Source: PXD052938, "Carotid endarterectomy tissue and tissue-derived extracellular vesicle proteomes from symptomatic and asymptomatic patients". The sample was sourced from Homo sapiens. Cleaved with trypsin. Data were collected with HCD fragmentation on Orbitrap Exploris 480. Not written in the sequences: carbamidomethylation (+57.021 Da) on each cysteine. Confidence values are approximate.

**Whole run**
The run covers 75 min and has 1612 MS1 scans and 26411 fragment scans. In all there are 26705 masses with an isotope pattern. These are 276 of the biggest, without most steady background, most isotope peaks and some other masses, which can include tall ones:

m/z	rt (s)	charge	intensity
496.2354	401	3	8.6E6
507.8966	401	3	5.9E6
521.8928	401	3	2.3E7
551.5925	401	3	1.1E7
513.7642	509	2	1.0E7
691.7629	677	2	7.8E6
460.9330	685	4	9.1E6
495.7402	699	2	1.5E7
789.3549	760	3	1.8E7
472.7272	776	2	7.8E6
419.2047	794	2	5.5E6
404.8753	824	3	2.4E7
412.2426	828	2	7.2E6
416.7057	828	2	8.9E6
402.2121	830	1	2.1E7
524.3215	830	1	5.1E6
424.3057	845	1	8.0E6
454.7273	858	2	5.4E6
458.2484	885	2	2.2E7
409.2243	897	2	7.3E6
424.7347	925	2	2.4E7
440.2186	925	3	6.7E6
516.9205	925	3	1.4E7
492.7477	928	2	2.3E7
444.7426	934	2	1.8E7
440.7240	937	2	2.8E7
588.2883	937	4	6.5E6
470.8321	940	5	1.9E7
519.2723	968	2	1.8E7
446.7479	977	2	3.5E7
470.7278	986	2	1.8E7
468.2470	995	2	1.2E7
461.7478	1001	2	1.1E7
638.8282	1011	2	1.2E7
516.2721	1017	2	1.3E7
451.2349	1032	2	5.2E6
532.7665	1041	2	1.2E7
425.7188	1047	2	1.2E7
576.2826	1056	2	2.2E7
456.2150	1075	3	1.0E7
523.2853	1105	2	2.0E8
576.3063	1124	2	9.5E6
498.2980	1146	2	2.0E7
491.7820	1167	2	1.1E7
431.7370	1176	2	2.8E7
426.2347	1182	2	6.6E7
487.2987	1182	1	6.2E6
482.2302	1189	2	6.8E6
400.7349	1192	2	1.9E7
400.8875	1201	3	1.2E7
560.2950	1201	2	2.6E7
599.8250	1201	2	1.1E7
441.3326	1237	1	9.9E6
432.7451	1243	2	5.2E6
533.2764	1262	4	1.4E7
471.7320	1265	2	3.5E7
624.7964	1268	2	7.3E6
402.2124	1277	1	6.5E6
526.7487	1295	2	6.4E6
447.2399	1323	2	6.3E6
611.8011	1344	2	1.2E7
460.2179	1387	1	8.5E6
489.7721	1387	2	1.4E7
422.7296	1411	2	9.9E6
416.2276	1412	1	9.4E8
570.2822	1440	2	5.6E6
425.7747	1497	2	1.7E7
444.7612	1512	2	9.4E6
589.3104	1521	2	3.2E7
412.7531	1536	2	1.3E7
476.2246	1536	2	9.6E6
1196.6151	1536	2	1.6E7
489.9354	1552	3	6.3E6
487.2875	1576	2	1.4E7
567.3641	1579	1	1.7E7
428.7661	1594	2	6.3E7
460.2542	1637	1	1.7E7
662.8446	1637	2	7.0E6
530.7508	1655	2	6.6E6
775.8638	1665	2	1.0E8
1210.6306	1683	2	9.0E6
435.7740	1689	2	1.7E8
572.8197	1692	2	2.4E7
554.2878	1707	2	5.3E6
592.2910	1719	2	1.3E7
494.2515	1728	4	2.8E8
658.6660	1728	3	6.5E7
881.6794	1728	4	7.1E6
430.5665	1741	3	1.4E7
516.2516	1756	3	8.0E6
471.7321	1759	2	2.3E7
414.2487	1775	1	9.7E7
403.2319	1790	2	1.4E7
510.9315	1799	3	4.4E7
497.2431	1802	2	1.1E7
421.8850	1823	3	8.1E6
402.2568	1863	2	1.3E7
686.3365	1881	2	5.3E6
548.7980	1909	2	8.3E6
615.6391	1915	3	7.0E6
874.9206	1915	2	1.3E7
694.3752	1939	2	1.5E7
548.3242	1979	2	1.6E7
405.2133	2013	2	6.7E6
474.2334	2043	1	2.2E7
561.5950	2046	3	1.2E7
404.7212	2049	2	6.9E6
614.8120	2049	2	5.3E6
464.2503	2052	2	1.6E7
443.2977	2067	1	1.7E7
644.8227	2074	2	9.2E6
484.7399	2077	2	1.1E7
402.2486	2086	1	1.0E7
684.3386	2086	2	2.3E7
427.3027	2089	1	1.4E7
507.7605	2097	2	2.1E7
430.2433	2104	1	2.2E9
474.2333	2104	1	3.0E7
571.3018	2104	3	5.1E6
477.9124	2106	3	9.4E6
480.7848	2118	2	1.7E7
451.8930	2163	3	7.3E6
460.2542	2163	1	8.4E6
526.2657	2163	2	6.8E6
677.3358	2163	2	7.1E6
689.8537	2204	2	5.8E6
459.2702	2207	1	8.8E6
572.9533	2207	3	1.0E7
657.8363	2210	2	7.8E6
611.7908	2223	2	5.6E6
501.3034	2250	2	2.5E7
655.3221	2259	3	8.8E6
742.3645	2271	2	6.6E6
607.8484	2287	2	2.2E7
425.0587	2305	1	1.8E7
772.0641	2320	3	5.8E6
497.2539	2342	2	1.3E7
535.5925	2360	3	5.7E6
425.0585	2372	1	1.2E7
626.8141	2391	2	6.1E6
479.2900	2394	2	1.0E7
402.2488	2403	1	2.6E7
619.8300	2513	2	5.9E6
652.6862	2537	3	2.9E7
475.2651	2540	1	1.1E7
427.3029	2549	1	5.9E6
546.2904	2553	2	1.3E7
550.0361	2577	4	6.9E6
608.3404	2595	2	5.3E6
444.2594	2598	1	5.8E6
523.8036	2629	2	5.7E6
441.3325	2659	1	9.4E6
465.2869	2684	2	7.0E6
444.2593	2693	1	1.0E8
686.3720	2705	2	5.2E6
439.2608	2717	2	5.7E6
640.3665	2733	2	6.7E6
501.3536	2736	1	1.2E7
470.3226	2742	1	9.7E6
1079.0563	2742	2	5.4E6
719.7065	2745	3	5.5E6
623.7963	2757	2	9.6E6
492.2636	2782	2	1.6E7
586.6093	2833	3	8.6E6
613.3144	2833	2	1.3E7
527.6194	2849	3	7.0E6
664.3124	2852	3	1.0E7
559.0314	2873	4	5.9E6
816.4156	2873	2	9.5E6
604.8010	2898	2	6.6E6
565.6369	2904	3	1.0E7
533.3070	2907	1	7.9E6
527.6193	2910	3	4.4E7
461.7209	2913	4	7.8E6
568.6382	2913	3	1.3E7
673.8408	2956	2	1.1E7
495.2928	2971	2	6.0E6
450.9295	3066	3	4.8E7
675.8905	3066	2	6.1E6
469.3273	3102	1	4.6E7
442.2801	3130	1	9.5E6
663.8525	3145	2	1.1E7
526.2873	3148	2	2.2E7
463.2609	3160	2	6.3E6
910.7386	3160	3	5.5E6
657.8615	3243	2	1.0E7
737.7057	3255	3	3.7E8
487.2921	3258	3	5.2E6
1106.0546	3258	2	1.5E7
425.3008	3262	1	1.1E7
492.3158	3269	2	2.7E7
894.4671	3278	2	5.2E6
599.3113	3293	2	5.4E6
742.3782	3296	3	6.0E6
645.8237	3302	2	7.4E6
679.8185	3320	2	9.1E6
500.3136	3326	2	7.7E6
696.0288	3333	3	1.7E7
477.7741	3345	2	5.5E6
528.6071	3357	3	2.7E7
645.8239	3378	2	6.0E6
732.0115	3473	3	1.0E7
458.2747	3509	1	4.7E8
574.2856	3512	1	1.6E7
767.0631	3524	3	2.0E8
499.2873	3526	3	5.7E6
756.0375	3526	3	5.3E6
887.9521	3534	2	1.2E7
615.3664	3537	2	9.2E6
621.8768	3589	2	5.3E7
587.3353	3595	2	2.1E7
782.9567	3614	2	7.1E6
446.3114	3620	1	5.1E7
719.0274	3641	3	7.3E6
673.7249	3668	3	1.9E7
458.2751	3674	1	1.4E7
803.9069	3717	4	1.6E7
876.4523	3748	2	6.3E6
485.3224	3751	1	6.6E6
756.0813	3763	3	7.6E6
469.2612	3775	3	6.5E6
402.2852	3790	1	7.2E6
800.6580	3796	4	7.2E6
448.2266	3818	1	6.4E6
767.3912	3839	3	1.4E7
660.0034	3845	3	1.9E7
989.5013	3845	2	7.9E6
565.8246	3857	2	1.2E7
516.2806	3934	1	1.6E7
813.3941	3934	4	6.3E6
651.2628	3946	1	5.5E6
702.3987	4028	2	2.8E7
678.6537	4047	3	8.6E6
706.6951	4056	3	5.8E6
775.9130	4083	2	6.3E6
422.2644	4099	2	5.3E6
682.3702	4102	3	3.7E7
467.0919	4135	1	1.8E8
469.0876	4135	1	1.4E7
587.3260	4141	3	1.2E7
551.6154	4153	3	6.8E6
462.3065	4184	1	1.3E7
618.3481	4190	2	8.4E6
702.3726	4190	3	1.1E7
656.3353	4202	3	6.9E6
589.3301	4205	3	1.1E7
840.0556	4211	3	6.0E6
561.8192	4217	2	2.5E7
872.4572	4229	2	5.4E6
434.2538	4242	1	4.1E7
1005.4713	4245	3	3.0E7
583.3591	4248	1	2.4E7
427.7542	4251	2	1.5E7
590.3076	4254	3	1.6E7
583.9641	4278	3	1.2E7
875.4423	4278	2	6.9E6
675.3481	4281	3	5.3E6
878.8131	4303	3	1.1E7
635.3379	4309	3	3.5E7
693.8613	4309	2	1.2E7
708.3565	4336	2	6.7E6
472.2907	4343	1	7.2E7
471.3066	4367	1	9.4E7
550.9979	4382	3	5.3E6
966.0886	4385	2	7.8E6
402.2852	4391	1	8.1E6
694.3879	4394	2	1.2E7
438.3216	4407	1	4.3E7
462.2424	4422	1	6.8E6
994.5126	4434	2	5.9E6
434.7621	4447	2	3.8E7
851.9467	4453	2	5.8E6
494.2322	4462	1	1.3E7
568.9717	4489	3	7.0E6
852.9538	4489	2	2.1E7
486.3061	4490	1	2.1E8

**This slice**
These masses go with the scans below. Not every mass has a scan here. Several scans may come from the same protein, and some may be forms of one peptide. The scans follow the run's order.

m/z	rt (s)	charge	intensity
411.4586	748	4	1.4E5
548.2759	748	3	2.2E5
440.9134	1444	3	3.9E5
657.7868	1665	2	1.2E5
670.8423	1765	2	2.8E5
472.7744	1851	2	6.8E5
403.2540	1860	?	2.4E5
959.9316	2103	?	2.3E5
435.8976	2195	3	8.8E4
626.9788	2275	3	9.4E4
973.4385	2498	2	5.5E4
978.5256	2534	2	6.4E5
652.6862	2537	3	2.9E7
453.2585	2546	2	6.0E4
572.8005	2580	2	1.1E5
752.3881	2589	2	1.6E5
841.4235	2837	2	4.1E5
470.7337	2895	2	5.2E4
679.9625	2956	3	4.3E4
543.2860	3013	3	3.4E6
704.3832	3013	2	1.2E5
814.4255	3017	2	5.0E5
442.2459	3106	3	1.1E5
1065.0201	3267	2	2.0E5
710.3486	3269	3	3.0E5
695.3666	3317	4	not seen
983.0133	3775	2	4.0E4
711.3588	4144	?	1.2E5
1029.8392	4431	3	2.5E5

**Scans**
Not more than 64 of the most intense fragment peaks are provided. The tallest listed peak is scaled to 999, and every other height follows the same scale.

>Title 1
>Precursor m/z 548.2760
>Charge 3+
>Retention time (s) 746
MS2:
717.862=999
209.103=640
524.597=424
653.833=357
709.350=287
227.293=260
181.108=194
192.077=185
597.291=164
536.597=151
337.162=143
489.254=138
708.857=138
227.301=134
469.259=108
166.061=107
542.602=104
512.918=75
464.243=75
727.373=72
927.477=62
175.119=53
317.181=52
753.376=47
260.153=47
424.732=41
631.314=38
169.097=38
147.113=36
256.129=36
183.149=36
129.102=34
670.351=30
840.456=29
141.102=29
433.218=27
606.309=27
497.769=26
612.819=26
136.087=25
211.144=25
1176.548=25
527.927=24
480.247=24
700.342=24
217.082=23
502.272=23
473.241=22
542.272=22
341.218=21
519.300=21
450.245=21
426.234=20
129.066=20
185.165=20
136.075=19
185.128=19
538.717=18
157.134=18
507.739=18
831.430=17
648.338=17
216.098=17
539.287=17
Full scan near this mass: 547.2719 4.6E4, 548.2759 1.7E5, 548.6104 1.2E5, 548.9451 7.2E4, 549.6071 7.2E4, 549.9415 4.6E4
Explained peaks: 717.862 is y12++; 209.103 is b2; 524.597 is y13+++; 653.833 is y11++; 709.350 is y12-NH3++; 181.108 is a2; 597.291 is y10++; 337.162 is b3; 489.254 is y8++; 708.857 is y12-H2O++; 542.602 is p-NH3+++; 175.119 is y1; 260.153 is y4++; 424.732 is y7++; 631.314 is y5-NH3; 433.218 is b4-NH3; 1176.548 is y10-NH3; 480.247 is y8-H2O++; 217.082 is int. TD; 502.272 is y4-NH3; 542.272 is p-H2O+++; 519.300 is y4; 450.245 is b4; 831.430 is y7-NH3; 648.338 is y5
First choice: AHQITDESLESTRR
Confidence in the match: 0.99
From: Synaptosomal-associated protein 23 (SNAP23, O00161)

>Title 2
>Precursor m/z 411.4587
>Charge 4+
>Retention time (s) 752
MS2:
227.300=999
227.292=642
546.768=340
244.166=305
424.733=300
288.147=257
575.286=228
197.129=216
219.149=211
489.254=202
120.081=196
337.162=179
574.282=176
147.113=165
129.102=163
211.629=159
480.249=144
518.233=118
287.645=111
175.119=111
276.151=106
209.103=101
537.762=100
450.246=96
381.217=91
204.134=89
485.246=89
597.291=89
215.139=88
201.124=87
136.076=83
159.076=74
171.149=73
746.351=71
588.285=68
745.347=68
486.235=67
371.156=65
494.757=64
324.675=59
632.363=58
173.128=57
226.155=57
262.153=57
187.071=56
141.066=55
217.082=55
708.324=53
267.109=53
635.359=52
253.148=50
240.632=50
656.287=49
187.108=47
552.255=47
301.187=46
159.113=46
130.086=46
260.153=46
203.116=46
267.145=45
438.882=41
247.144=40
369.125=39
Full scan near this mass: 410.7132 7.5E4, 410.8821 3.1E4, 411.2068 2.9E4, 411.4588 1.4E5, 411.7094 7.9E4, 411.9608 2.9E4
Same neutral mass as scan 1, at another charge and at about the same time. The peaks in common include scan 1's b2, b3, b4, y1, y4++, y7++, y8++ and y10++.
Explained peaks: 546.768 is y9++; 424.733 is y7++; 489.254 is y8++; 337.162 is b3; 480.249 is y8-H2O++; 175.119 is y1; 276.151 is b5++; 209.103 is b2; 537.762 is y9-H2O++; 450.246 is b4; 381.217 is y6++; 597.291 is y10++; 588.285 is y10-H2O++; 324.675 is y5++; 260.153 is y4++; 267.145 is b5-H2O++
First choice: AHQITDESLESTRR
Confidence in the match: 0.99
From: Synaptosomal-associated protein 23 (SNAP23, O00161)

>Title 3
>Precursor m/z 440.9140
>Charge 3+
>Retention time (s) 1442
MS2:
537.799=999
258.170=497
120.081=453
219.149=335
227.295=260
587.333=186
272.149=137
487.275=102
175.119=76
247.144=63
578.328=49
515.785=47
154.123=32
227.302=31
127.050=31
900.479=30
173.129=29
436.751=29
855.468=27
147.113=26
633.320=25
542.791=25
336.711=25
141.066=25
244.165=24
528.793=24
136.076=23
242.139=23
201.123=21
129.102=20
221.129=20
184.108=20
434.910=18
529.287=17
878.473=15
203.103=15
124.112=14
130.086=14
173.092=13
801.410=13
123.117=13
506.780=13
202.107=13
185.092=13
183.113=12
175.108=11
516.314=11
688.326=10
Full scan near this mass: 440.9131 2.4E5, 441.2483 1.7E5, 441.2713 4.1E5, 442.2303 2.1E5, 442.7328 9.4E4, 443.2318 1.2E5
Explained peaks: 537.799 is y9++; 120.081 is immonium F; 219.149 is a2; 587.333 is y10++; 487.275 is y8++; 175.119 is y1; 247.144 is b2; 578.328 is y10-H2O++; 173.129 is int. VT-CO; 436.751 is y7++; 855.468 is y7-NH3; 336.711 is y5++; 528.793 is y9-H2O++; 201.123 is int. VT; 434.910 is p-H2O+++; 529.287 is y9-NH3++; 203.103 is int. TT; 173.092 is int. TA; 185.092 is int. TT-H2O; 183.113 is int. VT-H2O; 175.108 is int. TT-CO; 516.314 is y4
First choice: FVTTAEREIVR
Confidence in the match: 0.99
From: Actin, aortic smooth muscle (ACTA2, P62736) (or a close relative)

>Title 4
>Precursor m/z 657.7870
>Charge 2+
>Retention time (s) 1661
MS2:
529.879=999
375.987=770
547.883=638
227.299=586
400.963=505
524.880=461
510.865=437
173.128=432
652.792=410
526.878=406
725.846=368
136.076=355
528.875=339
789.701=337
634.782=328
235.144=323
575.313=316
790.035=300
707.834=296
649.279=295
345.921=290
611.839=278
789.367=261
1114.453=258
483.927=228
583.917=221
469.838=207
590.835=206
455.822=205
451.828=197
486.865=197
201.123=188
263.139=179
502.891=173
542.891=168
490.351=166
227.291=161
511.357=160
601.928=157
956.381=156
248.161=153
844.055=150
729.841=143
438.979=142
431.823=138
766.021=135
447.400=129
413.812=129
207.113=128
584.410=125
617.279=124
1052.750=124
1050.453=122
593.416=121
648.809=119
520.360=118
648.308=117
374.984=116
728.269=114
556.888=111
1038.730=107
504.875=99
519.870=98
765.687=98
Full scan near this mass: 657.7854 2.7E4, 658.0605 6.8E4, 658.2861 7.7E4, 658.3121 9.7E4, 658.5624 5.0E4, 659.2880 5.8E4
Explained peaks: 173.128 is a2; 649.279 is p-NH3++; 1114.453 is y9; 201.123 is b2; 956.381 is y7; 1050.453 is y9-CH4SO; 728.269 is y5
First choice: SLGTDLM[Dioxidation]NEM[Oxidation]R
Confidence in the match: 0.25
From: Integrin beta-1 (ITGB1, P05556), if the peptide is right

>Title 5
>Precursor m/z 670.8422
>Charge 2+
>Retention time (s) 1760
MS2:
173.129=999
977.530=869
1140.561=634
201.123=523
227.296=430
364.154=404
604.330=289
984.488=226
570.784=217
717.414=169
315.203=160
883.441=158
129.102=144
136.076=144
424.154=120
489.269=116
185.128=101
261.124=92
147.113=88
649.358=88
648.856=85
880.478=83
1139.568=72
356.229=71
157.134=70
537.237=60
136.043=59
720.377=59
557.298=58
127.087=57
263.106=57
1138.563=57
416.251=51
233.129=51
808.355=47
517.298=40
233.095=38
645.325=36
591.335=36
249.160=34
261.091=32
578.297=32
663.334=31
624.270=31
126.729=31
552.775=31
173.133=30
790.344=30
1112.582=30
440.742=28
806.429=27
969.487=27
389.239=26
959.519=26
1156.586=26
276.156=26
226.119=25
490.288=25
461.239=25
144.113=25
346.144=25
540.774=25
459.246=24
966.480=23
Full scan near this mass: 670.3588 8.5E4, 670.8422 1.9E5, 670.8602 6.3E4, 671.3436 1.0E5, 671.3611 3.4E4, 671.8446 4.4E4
Explained peaks: 173.129 is a2; 977.530 is y9; 1140.561 is y10; 201.123 is b2; 364.154 is b3; 604.330 is y6; 570.784 is y10++; 717.414 is y7; 315.203 is y3; 129.102 is y1-H2O; 136.076 is immonium Y; 424.154 is int. M[Dioxidation]PY; 489.269 is y9++; 261.124 is int. PY; 147.113 is y1; 880.478 is y8; 537.237 is int. M[Dioxidation]PYI; 263.106 is int. VM[Dioxidation]; 416.251 is y4; 233.129 is int. PY-CO; 517.298 is y5; 233.095 is int. M[Dioxidation]P-CO; 261.091 is int. M[Dioxidation]P; 663.334 is int. PYISTT; 624.270 is b5; 440.742 is y8++; 959.519 is y9-H2O; 461.239 is int. PYIS; 346.144 is b3-H2O
First choice: TVM[Dioxidation]PYISTTPAK
Confidence in the match: 0.90
From: Integrin beta-1 (ITGB1, P05556)

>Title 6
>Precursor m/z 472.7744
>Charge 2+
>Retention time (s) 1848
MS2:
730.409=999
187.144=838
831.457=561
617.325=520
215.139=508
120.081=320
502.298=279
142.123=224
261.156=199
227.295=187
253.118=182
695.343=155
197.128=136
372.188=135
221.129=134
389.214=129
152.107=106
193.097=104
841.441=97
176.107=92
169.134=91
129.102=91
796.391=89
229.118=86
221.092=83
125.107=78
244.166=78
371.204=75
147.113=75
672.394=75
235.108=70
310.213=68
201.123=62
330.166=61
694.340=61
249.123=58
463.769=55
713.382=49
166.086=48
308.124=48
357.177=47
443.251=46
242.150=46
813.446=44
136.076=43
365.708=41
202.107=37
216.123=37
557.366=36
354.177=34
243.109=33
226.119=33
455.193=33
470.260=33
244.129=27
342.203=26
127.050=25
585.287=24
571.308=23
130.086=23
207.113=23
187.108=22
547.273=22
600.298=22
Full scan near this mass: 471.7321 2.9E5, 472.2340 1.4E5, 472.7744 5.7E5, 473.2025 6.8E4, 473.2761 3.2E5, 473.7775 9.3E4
Explained peaks: 730.409 is y6; 187.144 is a2; 831.457 is y7; 617.325 is y5; 215.139 is b2; 502.298 is y4; 261.156 is y2; 197.128 is b2-H2O; 372.188 is y3-NH3; 389.214 is y3; 129.102 is y1-H2O; 229.118 is int. LD; 371.204 is y3-H2O; 147.113 is y1; 310.213 is b3-H2O; 201.123 is int. LD-CO; 330.166 is int. TLD; 463.769 is p-H2O++; 713.382 is y6-NH3; 357.177 is int. DIQ; 443.251 is b4; 242.150 is int. IQ; 813.446 is y7-H2O; 365.708 is y6++; 243.109 is int. QN; 470.260 is int. LDIQ; 244.129 is y2-NH3; 342.203 is int. LDI; 130.086 is y1-NH3; 600.298 is y5-NH3
First choice: LTLDIQNK
Confidence in the match: 0.99
From: Apolipoprotein B-100 (APOB, P04114)

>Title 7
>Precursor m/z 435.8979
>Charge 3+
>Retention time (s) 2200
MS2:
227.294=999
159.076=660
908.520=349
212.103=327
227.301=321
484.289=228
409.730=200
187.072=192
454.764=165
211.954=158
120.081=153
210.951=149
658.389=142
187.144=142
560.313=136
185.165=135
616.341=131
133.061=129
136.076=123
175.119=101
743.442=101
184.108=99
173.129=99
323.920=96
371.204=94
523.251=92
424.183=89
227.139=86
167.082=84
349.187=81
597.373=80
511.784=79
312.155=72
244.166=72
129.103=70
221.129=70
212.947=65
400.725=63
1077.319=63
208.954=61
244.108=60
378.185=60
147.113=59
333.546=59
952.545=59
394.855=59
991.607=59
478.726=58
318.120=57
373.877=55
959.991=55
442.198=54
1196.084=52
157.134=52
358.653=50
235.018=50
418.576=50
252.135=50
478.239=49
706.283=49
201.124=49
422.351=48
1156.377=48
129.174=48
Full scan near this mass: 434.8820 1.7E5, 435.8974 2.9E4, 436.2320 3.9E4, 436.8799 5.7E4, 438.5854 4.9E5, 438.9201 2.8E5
Explained peaks: 159.076 is a2; 908.520 is y8; 484.289 is y4; 187.072 is b2; 454.764 is y8++; 560.313 is y10++; 371.204 is y3; 523.251 is int. PNPDV; 424.183 is int. PNPD; 597.373 is y5; 511.784 is y9++; 312.155 is int. PDV; 129.103 is y1-H2O; 147.113 is y1; 373.877 is y10+++
First choice: DAPNPDVLLSHK
Confidence in the match: 0.99
From: Protein Niban 1 (NIBAN1, Q9BZQ8)

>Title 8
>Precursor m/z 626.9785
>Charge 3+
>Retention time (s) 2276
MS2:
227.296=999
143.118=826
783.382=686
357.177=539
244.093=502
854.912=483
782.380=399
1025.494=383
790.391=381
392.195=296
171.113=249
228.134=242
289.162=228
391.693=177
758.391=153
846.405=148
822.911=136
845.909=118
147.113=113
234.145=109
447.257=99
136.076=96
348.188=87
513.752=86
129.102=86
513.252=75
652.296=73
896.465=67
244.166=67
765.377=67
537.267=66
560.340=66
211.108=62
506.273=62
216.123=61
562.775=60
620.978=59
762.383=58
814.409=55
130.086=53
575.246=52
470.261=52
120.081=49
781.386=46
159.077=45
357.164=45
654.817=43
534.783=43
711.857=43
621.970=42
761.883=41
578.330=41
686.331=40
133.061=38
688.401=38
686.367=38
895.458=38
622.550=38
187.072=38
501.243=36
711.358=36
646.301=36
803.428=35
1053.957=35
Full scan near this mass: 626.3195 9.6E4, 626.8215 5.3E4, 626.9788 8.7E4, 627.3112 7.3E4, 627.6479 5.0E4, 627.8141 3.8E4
Explained peaks: 143.118 is a2; 357.177 is b4; 854.912 is y15++; 790.391 is y14++; 171.113 is b2; 758.391 is y14-CH4SO++; 846.405 is y15-NH3++; 822.911 is y15-CH4SO++; 845.909 is y15-H2O++; 147.113 is y1; 234.145 is y2; 447.257 is y4; 348.188 is y3; 129.102 is y1-H2O; 560.340 is y5; 620.978 is p-H2O+++; 762.383 is y13++ M+1; 130.086 is y1-NH3; 781.386 is y14-H2O++; 654.817 is y11++; 711.857 is y12++ M+1; 761.883 is y13++; 688.401 is y6; 711.358 is y12++; 646.301 is y11-NH3++; 803.428 is y7
First choice: GLEGTIRSDM[Oxidation]DQIVNSK
Confidence in the match: 0.99
From: Protein Niban 1 (NIBAN1, Q9BZQ8)

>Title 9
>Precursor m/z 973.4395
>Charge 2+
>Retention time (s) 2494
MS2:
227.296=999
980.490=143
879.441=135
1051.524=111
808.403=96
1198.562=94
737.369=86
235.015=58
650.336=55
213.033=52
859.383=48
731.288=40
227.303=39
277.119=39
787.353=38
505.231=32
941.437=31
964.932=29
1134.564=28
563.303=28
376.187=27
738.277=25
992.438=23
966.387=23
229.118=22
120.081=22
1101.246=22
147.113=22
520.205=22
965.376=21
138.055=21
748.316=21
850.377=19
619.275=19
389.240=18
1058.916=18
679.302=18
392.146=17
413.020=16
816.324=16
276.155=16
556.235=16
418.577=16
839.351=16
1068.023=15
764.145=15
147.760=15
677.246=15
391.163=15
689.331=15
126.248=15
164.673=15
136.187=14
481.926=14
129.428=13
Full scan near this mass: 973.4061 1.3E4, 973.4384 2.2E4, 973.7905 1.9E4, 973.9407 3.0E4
Explained peaks: 980.490 is y10; 879.441 is y9; 1051.524 is y11; 808.403 is y8; 1198.562 is y12; 737.369 is y7; 650.336 is y6; 859.383 is y16++; 731.288 is b6-NH3; 505.231 is b4; 941.437 is p-CH4SO++; 964.932 is p-NH3++; 1134.564 is y12-CH4SO; 563.303 is y5; 376.187 is b3; 966.387 is b8; 229.118 is b2; 120.081 is immonium F; 147.113 is y1; 520.205 is int. FENE; 748.316 is b6; 850.377 is y16-H2O++; 619.275 is b5; 389.240 is y3; 392.146 is int. DFE; 276.155 is y2; 391.163 is int. FEN
First choice: LDFENEM[Oxidation]ATAASSSSLEK
Confidence in the match: 0.99
From: Actin, aortic smooth muscle (ACTA2, P62736) (or a close relative)

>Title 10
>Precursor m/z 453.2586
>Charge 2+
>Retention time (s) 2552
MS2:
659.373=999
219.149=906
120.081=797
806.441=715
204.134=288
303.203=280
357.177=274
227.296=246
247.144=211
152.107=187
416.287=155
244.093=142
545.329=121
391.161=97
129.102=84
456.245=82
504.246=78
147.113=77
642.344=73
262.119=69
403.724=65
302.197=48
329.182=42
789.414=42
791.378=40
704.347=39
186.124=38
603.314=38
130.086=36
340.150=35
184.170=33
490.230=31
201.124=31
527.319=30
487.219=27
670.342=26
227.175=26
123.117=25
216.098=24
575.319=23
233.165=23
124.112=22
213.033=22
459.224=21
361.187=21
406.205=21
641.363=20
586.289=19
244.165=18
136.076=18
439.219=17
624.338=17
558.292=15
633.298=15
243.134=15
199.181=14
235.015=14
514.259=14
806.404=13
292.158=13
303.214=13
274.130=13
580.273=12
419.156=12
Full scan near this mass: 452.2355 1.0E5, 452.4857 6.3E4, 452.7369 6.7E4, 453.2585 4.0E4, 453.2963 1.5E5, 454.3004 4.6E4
Explained peaks: 659.373 is y6; 219.149 is a2; 120.081 is immonium F; 806.441 is y7; 204.134 is y2; 303.203 is y3; 357.177 is int. NEL; 247.144 is b2; 416.287 is y4; 244.093 is int. NE; 545.329 is y5; 391.161 is int. FNE; 129.102 is y1-H2O; 456.245 is int. NELV; 504.246 is int. FNEL; 147.113 is y1; 642.344 is y6-NH3; 262.119 is int. FN; 403.724 is y7++; 789.414 is y7-NH3; 186.124 is y2-H2O; 603.314 is b5; 130.086 is y1-NH3; 490.230 is b4; 527.319 is y5-H2O; 216.098 is int. NE-CO; 575.319 is a5; 361.187 is b3; 641.363 is y6-H2O; 586.289 is b5-NH3; 243.134 is int. EL
First choice: VFNELVGK
Confidence in the match: 0.99
From: Integrin beta-1 (ITGB1, P05556)

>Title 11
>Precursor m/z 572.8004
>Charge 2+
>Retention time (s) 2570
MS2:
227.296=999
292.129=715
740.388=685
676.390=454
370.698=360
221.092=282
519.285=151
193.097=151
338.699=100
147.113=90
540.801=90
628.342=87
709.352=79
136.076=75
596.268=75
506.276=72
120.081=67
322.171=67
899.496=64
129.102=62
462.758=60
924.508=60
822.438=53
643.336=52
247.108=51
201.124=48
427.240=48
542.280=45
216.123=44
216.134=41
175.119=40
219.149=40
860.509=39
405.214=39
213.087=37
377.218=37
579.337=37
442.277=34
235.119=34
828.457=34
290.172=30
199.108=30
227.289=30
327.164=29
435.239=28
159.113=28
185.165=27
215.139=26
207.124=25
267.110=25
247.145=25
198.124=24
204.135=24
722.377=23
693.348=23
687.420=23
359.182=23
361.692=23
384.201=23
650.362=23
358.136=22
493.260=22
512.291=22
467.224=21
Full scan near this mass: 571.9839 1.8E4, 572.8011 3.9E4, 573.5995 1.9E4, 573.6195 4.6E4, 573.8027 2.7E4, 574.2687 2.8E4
Explained peaks: 292.129 is b3; 740.388 is y6; 676.390 is y6-CH4SO; 370.698 is y6++; 221.092 is b2; 193.097 is a2; 338.699 is y6-CH4SO++; 540.801 is p-CH4SO++; 136.076 is immonium Y; 506.276 is y4; 322.171 is y5++; 462.758 is y8++; 924.508 is y8; 643.336 is y5; 427.240 is y7++; 175.119 is y1; 860.509 is y8-CH4SO; 405.214 is b4; 377.218 is a4; 579.337 is y5-CH4SO; 442.277 is y4-CH4SO; 235.119 is int. PH; 290.172 is y5-CH4SO++; 435.239 is y3; 207.124 is int. PH-CO
First choice: GYALPHAIM[Oxidation]R
Confidence in the match: 0.99
From: Actin, aortic smooth muscle (ACTA2, P62736) (or a close relative)

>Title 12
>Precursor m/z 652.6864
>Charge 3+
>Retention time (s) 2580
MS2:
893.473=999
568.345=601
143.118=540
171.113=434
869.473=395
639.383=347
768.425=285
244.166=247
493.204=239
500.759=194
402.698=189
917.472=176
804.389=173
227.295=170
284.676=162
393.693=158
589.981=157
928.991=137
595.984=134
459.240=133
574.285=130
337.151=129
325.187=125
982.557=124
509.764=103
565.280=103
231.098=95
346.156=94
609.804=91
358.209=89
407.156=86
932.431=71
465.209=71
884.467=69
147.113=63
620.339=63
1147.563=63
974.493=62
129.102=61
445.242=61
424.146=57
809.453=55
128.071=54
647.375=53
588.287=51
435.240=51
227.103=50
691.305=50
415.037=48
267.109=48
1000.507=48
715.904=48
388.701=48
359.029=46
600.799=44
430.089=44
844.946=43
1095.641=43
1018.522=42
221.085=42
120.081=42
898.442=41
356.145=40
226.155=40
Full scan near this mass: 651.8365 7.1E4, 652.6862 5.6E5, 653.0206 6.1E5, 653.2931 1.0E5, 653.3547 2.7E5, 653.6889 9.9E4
Explained peaks: 893.473 is y16++; 568.345 is y5; 143.118 is a2; 171.113 is b2; 869.473 is y8; 639.383 is y6; 768.425 is y7; 244.166 is y2; 493.204 is int. PEEH; 284.676 is y5++; 928.991 is y17++; 595.984 is y16+++; 325.187 is int. PLN; 982.557 is y9; 231.098 is int. TE; 358.209 is y3; 465.209 is int. EHPT; 884.467 is y16-H2O++; 147.113 is y1; 974.493 is b9; 129.102 is y1-H2O; 647.375 is y12++; 435.240 is y8++; 227.103 is int. PE; 691.305 is int. PEEHPT; 267.109 is int. EH; 715.904 is y13++; 844.946 is y15++; 1095.641 is y10; 356.145 is int. PEE; 226.155 is y2-H2O
First choice: VAPEEHPTLLTEAPLNPK
Confidence in the match: 0.99
From: Actin, aortic smooth muscle (ACTA2, P62736) (or a close relative)

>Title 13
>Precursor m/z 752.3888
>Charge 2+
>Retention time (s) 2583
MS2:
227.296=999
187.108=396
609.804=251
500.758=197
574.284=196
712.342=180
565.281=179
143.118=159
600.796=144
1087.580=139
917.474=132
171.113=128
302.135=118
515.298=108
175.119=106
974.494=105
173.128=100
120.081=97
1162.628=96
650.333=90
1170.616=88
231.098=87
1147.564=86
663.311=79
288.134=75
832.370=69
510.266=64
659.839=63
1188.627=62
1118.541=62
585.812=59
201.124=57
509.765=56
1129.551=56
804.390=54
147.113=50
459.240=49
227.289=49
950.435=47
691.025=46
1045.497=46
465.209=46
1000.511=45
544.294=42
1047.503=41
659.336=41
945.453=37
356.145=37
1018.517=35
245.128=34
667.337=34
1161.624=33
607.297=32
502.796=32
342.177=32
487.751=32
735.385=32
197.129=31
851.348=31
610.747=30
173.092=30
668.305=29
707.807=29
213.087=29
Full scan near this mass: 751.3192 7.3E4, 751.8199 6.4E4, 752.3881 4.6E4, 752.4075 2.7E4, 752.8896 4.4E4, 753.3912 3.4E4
Compared with scan 12, the neutral mass is about 452.27 Da lighter. Shared peaks include scan 12's b2 and b9. Shifted by that mass, divided by the ion's charge: that scan's y6 to 187.108 (y2 here), y16++ to 667.337 (y12++ here).
Explained peaks: 187.108 is y2; 609.804 is y11-H2O++; 143.118 is a2; 1087.580 is b10; 171.113 is b2; 302.135 is int. TEA; 974.494 is b9; 650.333 is b12-H2O++; 1170.616 is b11-H2O; 663.311 is b6; 659.839 is b12++ M+1; 1188.627 is b11; 585.812 is b11-H2O++; 465.209 is int. EHPT; 544.294 is b10++; 659.336 is b12++; 356.145 is int. PEE; 667.337 is y12++; 487.751 is b9++
First choice: VAPEEHPTLLTEAP
Confidence in the match: 0.75
From: Actin, aortic smooth muscle (ACTA2, P62736) (or a close relative), if the peptide is right

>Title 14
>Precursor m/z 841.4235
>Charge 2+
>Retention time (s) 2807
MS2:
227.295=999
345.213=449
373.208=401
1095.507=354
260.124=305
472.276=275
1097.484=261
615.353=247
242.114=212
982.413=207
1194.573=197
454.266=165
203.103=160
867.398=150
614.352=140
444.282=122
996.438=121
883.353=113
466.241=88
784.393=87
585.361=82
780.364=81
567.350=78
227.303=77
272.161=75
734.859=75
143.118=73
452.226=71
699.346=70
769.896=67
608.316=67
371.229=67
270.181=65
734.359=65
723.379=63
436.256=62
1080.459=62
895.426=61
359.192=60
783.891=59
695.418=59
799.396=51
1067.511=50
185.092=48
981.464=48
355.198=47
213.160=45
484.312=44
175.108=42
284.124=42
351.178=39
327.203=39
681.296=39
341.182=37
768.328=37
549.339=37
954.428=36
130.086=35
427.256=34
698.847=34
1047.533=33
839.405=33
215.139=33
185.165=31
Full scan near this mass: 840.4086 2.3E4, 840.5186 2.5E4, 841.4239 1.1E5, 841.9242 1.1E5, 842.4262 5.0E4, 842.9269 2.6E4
Explained peaks: 345.213 is a4; 373.208 is b4; 260.124 is b3; 472.276 is b5; 1097.484 is y11; 242.114 is b3-H2O; 454.266 is b5-H2O; 203.103 is b2; 444.282 is a5; 466.241 is y4; 784.393 is b16++ M+1; 585.361 is b6; 567.350 is b6-H2O; 272.161 is int. TGI; 734.859 is b15++ M+1; 452.226 is int. VTHN; 371.229 is int. TGIV; 270.181 is int. GIV; 734.359 is b15++; 723.379 is y7; 1080.459 is y11-NH3; 895.426 is y9; 783.891 is b16++; 185.092 is b2-H2O; 355.198 is b4-H2O; 175.108 is a2; 351.178 is int. HNV; 215.139 is y2
First choice: TTGIVLDSGDGVTHNVP
Confidence in the match: 0.99
From: Actin, aortic smooth muscle (ACTA2, P62736) (or a close relative)

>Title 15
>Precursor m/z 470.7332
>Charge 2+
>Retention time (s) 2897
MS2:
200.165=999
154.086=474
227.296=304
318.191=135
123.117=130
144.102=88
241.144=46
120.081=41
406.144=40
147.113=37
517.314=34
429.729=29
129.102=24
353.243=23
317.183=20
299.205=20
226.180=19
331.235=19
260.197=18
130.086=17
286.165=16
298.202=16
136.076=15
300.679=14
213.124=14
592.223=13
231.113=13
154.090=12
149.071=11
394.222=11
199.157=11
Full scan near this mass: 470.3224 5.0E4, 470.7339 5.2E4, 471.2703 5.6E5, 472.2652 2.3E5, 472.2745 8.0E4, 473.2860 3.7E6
Explained peaks: 120.081 is immonium F; 406.144 is b3-H2O; 147.113 is y1; 517.314 is y4; 129.102 is y1-H2O; 331.235 is y3; 260.197 is y2; 130.086 is y1-NH3; 592.223 is b4-H2O
First choice: EFM[Oxidation]WALK
Confidence in the match: 0.90
From: Myotrophin (MTPN, P58546)

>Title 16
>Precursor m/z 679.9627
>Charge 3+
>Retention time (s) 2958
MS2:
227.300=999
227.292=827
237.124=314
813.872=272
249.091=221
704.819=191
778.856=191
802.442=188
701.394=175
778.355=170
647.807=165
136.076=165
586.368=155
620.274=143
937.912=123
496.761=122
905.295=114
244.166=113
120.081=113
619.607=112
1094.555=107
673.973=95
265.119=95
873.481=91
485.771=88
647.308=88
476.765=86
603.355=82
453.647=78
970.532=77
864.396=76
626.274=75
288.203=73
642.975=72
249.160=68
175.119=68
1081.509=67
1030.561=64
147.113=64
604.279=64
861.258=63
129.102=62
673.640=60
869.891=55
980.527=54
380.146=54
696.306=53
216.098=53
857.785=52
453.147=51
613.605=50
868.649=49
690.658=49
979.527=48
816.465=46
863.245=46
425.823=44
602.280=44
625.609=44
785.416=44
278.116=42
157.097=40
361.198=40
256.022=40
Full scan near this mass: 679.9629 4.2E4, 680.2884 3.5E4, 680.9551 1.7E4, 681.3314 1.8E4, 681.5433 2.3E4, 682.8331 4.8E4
Explained peaks: no ion series assigned
First choice: unidentified

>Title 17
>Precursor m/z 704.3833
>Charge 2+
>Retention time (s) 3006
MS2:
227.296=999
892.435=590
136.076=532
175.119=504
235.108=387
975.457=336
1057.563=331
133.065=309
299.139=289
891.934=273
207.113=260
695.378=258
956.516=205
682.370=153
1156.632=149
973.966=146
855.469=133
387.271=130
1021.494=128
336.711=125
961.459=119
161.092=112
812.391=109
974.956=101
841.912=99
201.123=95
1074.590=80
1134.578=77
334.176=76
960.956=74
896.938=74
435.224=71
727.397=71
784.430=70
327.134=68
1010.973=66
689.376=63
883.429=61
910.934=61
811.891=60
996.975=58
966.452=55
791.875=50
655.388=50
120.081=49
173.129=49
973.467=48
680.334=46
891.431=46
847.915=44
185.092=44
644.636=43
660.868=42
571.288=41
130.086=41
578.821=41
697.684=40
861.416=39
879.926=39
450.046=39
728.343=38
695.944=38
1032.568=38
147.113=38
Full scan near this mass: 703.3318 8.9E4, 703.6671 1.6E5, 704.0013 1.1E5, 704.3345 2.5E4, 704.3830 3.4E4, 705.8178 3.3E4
Explained peaks: 175.119 is y1; 235.108 is b2; 1057.563 is y9-NH3; 207.113 is a2; 695.378 is p-H2O++; 956.516 is y8-NH3; 1156.632 is y10-NH3; 855.469 is y7-NH3; 387.271 is y3; 1021.494 is b9; 201.123 is int. VT; 1074.590 is y9; 1134.578 is b10; 334.176 is b3; 435.224 is b4; 784.430 is y6-NH3; 655.388 is y5-NH3; 120.081 is immonium F; 173.129 is int. VT-CO; 660.868 is y11++; 578.821 is y10-NH3++
First choice: SFVTTAEREIVR
Confidence in the match: 0.99
From: Actin, aortic smooth muscle (ACTA2, P62736) (or a close relative)

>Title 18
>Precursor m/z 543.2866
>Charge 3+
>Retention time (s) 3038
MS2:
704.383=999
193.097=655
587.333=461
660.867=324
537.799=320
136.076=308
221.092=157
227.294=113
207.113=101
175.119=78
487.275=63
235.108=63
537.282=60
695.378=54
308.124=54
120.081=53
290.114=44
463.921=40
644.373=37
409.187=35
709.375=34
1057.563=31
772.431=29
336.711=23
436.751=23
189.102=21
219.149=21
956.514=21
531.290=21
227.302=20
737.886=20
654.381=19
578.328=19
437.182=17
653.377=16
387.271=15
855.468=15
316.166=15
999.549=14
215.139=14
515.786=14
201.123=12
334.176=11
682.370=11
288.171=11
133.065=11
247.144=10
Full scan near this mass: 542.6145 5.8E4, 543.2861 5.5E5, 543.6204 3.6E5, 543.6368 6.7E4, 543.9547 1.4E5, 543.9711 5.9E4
Relative to scan 17, the neutral mass is about 220.09 Da heavier. The two peak together, so the shorter may have broken off the longer in the ion source. Recurring here: that scan's y1, y3 and y11++.
Explained peaks: 704.383 is y12++; 193.097 is a2; 587.333 is y10++; 660.867 is y11++; 537.799 is y9++; 136.076 is immonium Y; 221.092 is b2; 207.113 is int. SF-CO; 175.119 is y1; 487.275 is y8++; 235.108 is int. SF; 537.282 is p-H2O+++; 695.378 is y12-H2O++; 308.124 is b3; 120.081 is immonium F; 290.114 is b3-H2O; 1057.563 is y9-NH3; 336.711 is y5++; 436.751 is y7++; 219.149 is int. FV-CO; 956.514 is y8-NH3; 578.328 is y10-H2O++; 437.182 is b4-H2O; 387.271 is y3; 855.468 is y7-NH3; 316.166 is int. SFV-H2O; 201.123 is int. VT; 334.176 is int. SFV; 247.144 is int. FV
First choice: GYSFVTTAEREIVR
Confidence in the match: 0.99
From: Actin, aortic smooth muscle (ACTA2, P62736) (or a close relative)

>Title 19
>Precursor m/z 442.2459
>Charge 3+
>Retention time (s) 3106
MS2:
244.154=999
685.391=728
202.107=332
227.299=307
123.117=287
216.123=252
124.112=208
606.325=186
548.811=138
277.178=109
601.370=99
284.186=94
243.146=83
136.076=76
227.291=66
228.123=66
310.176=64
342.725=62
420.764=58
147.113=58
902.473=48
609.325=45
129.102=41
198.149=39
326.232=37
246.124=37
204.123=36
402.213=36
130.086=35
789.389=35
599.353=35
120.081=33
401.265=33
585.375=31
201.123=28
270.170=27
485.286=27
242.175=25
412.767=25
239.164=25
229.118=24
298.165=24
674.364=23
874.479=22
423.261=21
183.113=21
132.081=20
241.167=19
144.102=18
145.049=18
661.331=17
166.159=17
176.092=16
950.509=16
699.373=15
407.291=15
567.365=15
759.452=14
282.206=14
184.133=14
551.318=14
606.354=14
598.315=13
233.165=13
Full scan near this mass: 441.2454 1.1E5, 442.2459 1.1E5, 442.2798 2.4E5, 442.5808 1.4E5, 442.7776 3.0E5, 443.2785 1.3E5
Explained peaks: 606.325 is y9++; 548.811 is y8++; 136.076 is immonium Y; 310.176 is y2; 147.113 is y1; 902.473 is b7; 129.102 is y1-H2O; 130.086 is y1-NH3; 120.081 is immonium F; 201.123 is a2; 229.118 is b2; 874.479 is a7; 423.261 is y3; 661.331 is b5; 551.318 is y4
First choice: LDFREIQIYK
Confidence in the match: 0.90
From: Apolipoprotein B-100 (APOB, P04114)

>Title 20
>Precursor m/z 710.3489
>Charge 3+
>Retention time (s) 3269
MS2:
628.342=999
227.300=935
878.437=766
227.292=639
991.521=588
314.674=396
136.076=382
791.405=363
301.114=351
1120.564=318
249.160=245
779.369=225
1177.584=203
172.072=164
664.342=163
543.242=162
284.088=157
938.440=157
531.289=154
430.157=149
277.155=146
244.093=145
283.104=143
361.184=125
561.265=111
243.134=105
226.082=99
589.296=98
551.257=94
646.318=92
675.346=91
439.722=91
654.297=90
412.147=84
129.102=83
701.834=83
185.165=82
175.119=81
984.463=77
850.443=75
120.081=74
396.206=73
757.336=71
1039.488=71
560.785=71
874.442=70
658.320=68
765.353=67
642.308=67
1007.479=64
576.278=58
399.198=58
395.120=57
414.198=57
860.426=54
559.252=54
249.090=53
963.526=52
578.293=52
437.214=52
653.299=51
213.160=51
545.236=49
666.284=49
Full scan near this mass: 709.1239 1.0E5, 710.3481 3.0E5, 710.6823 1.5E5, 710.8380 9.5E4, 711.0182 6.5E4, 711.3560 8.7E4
Explained peaks: 628.342 is y6; 314.674 is y6++; 136.076 is immonium Y; 791.405 is y7; 249.160 is a2; 938.440 is y8; 531.289 is y5; 277.155 is b2; 361.184 is y3; 675.346 is b6; 175.119 is y1; 396.206 is y7++; 1039.488 is y9; 874.442 is y8-CH4SO; 658.320 is b6-NH3; 576.278 is b5; 399.198 is int. ANNV; 559.252 is b5-NH3
First choice: LYANNVLSGGTTM[Oxidation]YPGIADR
Confidence in the match: 0.99
From: Actin, aortic smooth muscle (ACTA2, P62736) (or a close relative)

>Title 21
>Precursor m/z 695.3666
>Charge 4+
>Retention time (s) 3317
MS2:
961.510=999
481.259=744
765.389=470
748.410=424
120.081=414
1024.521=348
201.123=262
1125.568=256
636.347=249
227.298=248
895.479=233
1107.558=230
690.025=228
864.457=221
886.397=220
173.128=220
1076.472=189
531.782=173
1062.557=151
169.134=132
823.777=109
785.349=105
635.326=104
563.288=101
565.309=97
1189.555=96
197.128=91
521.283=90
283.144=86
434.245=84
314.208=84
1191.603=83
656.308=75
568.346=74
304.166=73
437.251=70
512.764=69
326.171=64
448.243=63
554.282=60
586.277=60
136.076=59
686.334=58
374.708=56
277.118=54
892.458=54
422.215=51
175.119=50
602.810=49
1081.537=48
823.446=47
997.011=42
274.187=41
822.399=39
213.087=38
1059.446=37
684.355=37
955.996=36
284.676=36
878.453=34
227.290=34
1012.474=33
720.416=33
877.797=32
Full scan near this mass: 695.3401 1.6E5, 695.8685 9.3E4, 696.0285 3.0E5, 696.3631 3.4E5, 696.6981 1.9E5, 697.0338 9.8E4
Explained peaks: no ion series assigned
First choice: no peptide assigned

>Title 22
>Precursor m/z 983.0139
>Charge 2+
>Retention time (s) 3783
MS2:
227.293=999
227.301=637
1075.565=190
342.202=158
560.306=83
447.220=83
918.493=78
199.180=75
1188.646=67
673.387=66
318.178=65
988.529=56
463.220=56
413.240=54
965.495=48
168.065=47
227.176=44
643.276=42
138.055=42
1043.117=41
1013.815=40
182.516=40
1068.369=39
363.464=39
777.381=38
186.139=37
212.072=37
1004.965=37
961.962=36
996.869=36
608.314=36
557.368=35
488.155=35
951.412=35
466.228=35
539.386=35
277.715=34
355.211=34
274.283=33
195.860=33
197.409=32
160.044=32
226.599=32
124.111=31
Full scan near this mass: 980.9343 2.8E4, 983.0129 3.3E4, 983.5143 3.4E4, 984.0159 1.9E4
Explained peaks: 1075.565 is y10; 342.202 is b3; 560.306 is y5; 447.220 is y4; 199.180 is a2; 1188.646 is y11; 673.387 is y6; 318.178 is y3; 988.529 is y9; 463.220 is int. IDAY; 413.240 is b4; 227.176 is b2; 777.381 is b7
First choice: IIDAYNSLSSEVILENGK
Confidence in the match: 0.99
From: Integrin beta-1 (ITGB1, P05556)

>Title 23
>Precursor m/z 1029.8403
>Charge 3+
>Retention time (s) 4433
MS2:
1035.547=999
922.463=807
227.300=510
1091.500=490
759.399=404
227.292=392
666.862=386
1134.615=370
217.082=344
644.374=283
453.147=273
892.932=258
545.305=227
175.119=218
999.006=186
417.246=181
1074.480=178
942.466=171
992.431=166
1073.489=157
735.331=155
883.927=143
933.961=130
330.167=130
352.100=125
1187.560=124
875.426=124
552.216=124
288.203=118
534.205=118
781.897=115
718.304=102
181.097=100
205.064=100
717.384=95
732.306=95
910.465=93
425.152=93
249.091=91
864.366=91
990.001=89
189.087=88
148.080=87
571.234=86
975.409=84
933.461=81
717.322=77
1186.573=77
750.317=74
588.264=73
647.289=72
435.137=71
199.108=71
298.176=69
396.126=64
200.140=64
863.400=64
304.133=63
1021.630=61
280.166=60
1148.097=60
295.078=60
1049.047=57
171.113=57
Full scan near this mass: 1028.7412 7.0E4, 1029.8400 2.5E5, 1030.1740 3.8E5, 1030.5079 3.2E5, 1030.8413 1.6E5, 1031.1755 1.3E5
Explained peaks: 1035.547 is y8; 922.463 is y7; 1091.500 is b10; 759.399 is y6; 666.862 is y11++; 1134.615 is y9; 217.082 is b2; 644.374 is y5; 453.147 is int. GM[Oxidation]M[Oxidation]T; 892.932 is y15++; 545.305 is y4; 175.119 is y1; 999.006 is y17++; 417.246 is y3; 1074.480 is b10-NH3; 942.466 is y16++; 992.431 is b9; 1073.489 is b10-H2O; 735.331 is b7; 883.927 is y15-H2O++; 933.961 is y16-NH3++; 330.167 is b3; 352.100 is int. GM[Oxidation]M[Oxidation]; 1187.560 is b11-NH3; 288.203 is y2; 781.897 is y13-H2O++; 718.304 is b7-NH3; 181.097 is int. TP-H2O; 205.064 is int. GM[Oxidation]; 717.384 is y12++; 910.465 is y16-CH4SO++; 249.091 is int. M[Oxidation]T; 864.366 is b8; 990.001 is y17-H2O++; 189.087 is a2; 571.234 is b6-NH3; 975.409 is b9-NH3; 933.461 is y16-H2O++; 717.322 is b7-H2O; 1186.573 is b11-H2O; 588.264 is b6; 199.108 is int. TP; 298.176 is int. PTV; 396.126 is int. M[Oxidation]M[Oxidation]T; 304.133 is int. VGM[Oxidation]; 280.166 is int. PTV-H2O; 295.078 is int. M[Oxidation]M[Oxidation]; 171.113 is int. TP-CO
First choice: SELSGNFEQVIVGM[Oxidation]M[Oxidation]TPTVLYDVQELR
Confidence in the match: 0.99
From: Annexin A4 (ANXA4, P09525)

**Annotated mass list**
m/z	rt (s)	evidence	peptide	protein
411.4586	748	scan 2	AHQITDESLESTRR	SNAP23
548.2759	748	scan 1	AHQITDESLESTRR	SNAP23
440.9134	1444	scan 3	FVTTAEREIVR	ACTA2 (or a close relative)
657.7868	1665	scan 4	SLGTDLM[Dioxidation]NEM[Oxidation]R (only a guess)	ITGB1, if the peptide is right
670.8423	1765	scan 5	TVM[Dioxidation]PYISTTPAK	ITGB1
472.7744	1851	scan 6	LTLDIQNK	APOB
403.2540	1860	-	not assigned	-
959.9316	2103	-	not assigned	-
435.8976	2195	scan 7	DAPNPDVLLSHK	NIBAN1
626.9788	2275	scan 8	GLEGTIRSDM[Oxidation]DQIVNSK	NIBAN1
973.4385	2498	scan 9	LDFENEM[Oxidation]ATAASSSSLEK	ACTA2 (or a close relative)
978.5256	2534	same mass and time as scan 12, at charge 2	VAPEEHPTLLTEAPLNPK	ACTA2 (or a close relative)
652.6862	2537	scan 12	VAPEEHPTLLTEAPLNPK	ACTA2 (or a close relative)
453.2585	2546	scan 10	VFNELVGK	ITGB1
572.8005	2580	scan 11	GYALPHAIM[Oxidation]R	ACTA2 (or a close relative)
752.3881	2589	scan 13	VAPEEHPTLLTEAP (uncertain)	ACTA2 (or a close relative), if the peptide is right
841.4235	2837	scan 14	TTGIVLDSGDGVTHNVP	ACTA2 (or a close relative)
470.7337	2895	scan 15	EFM[Oxidation]WALK	MTPN
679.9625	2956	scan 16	not assigned	-
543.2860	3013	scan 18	GYSFVTTAEREIVR	ACTA2 (or a close relative)
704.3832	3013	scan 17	SFVTTAEREIVR	ACTA2 (or a close relative)
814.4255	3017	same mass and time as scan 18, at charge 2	GYSFVTTAEREIVR	ACTA2 (or a close relative)
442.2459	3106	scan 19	LDFREIQIYK	APOB
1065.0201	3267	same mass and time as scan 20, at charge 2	LYANNVLSGGTTM[Oxidation]YPGIADR	ACTA2 (or a close relative)
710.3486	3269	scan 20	LYANNVLSGGTTM[Oxidation]YPGIADR	ACTA2 (or a close relative)
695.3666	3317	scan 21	not assigned	-
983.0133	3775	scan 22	IIDAYNSLSSEVILENGK	ITGB1
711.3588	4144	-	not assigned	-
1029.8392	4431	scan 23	SELSGNFEQVIVGM[Oxidation]M[Oxidation]TPTVLYDVQELR	ANXA4

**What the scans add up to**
- Scans 3, 9, 11, 12, 14, 17, 18 and 20: 8 peptides of Actin, aortic smooth muscle (ACTA2, P62736). These scans cover residues 98-115, 150-166, 170-179, 199-212, 223-240 and 295-314 of its 377 residues. Each could also come from a close relative. Scan 13 may belong here too.
- Scans 5, 10 and 22: 3 peptides of Integrin beta-1 (ITGB1, P05556). These scans cover residues 191-202, 231-238 and 371-388 of its 798 residues. Scan 4 may belong here too.
- Scans 6 and 19: 2 peptides of Apolipoprotein B-100 (APOB, P04114). These scans cover residues 1092-1099 and 3763-3772 of its 4563 residues.
- Scans 7 and 8: 2 peptides of Protein Niban 1 (NIBAN1, Q9BZQ8). These scans cover residues 304-320 and 897-908 of its 928 residues.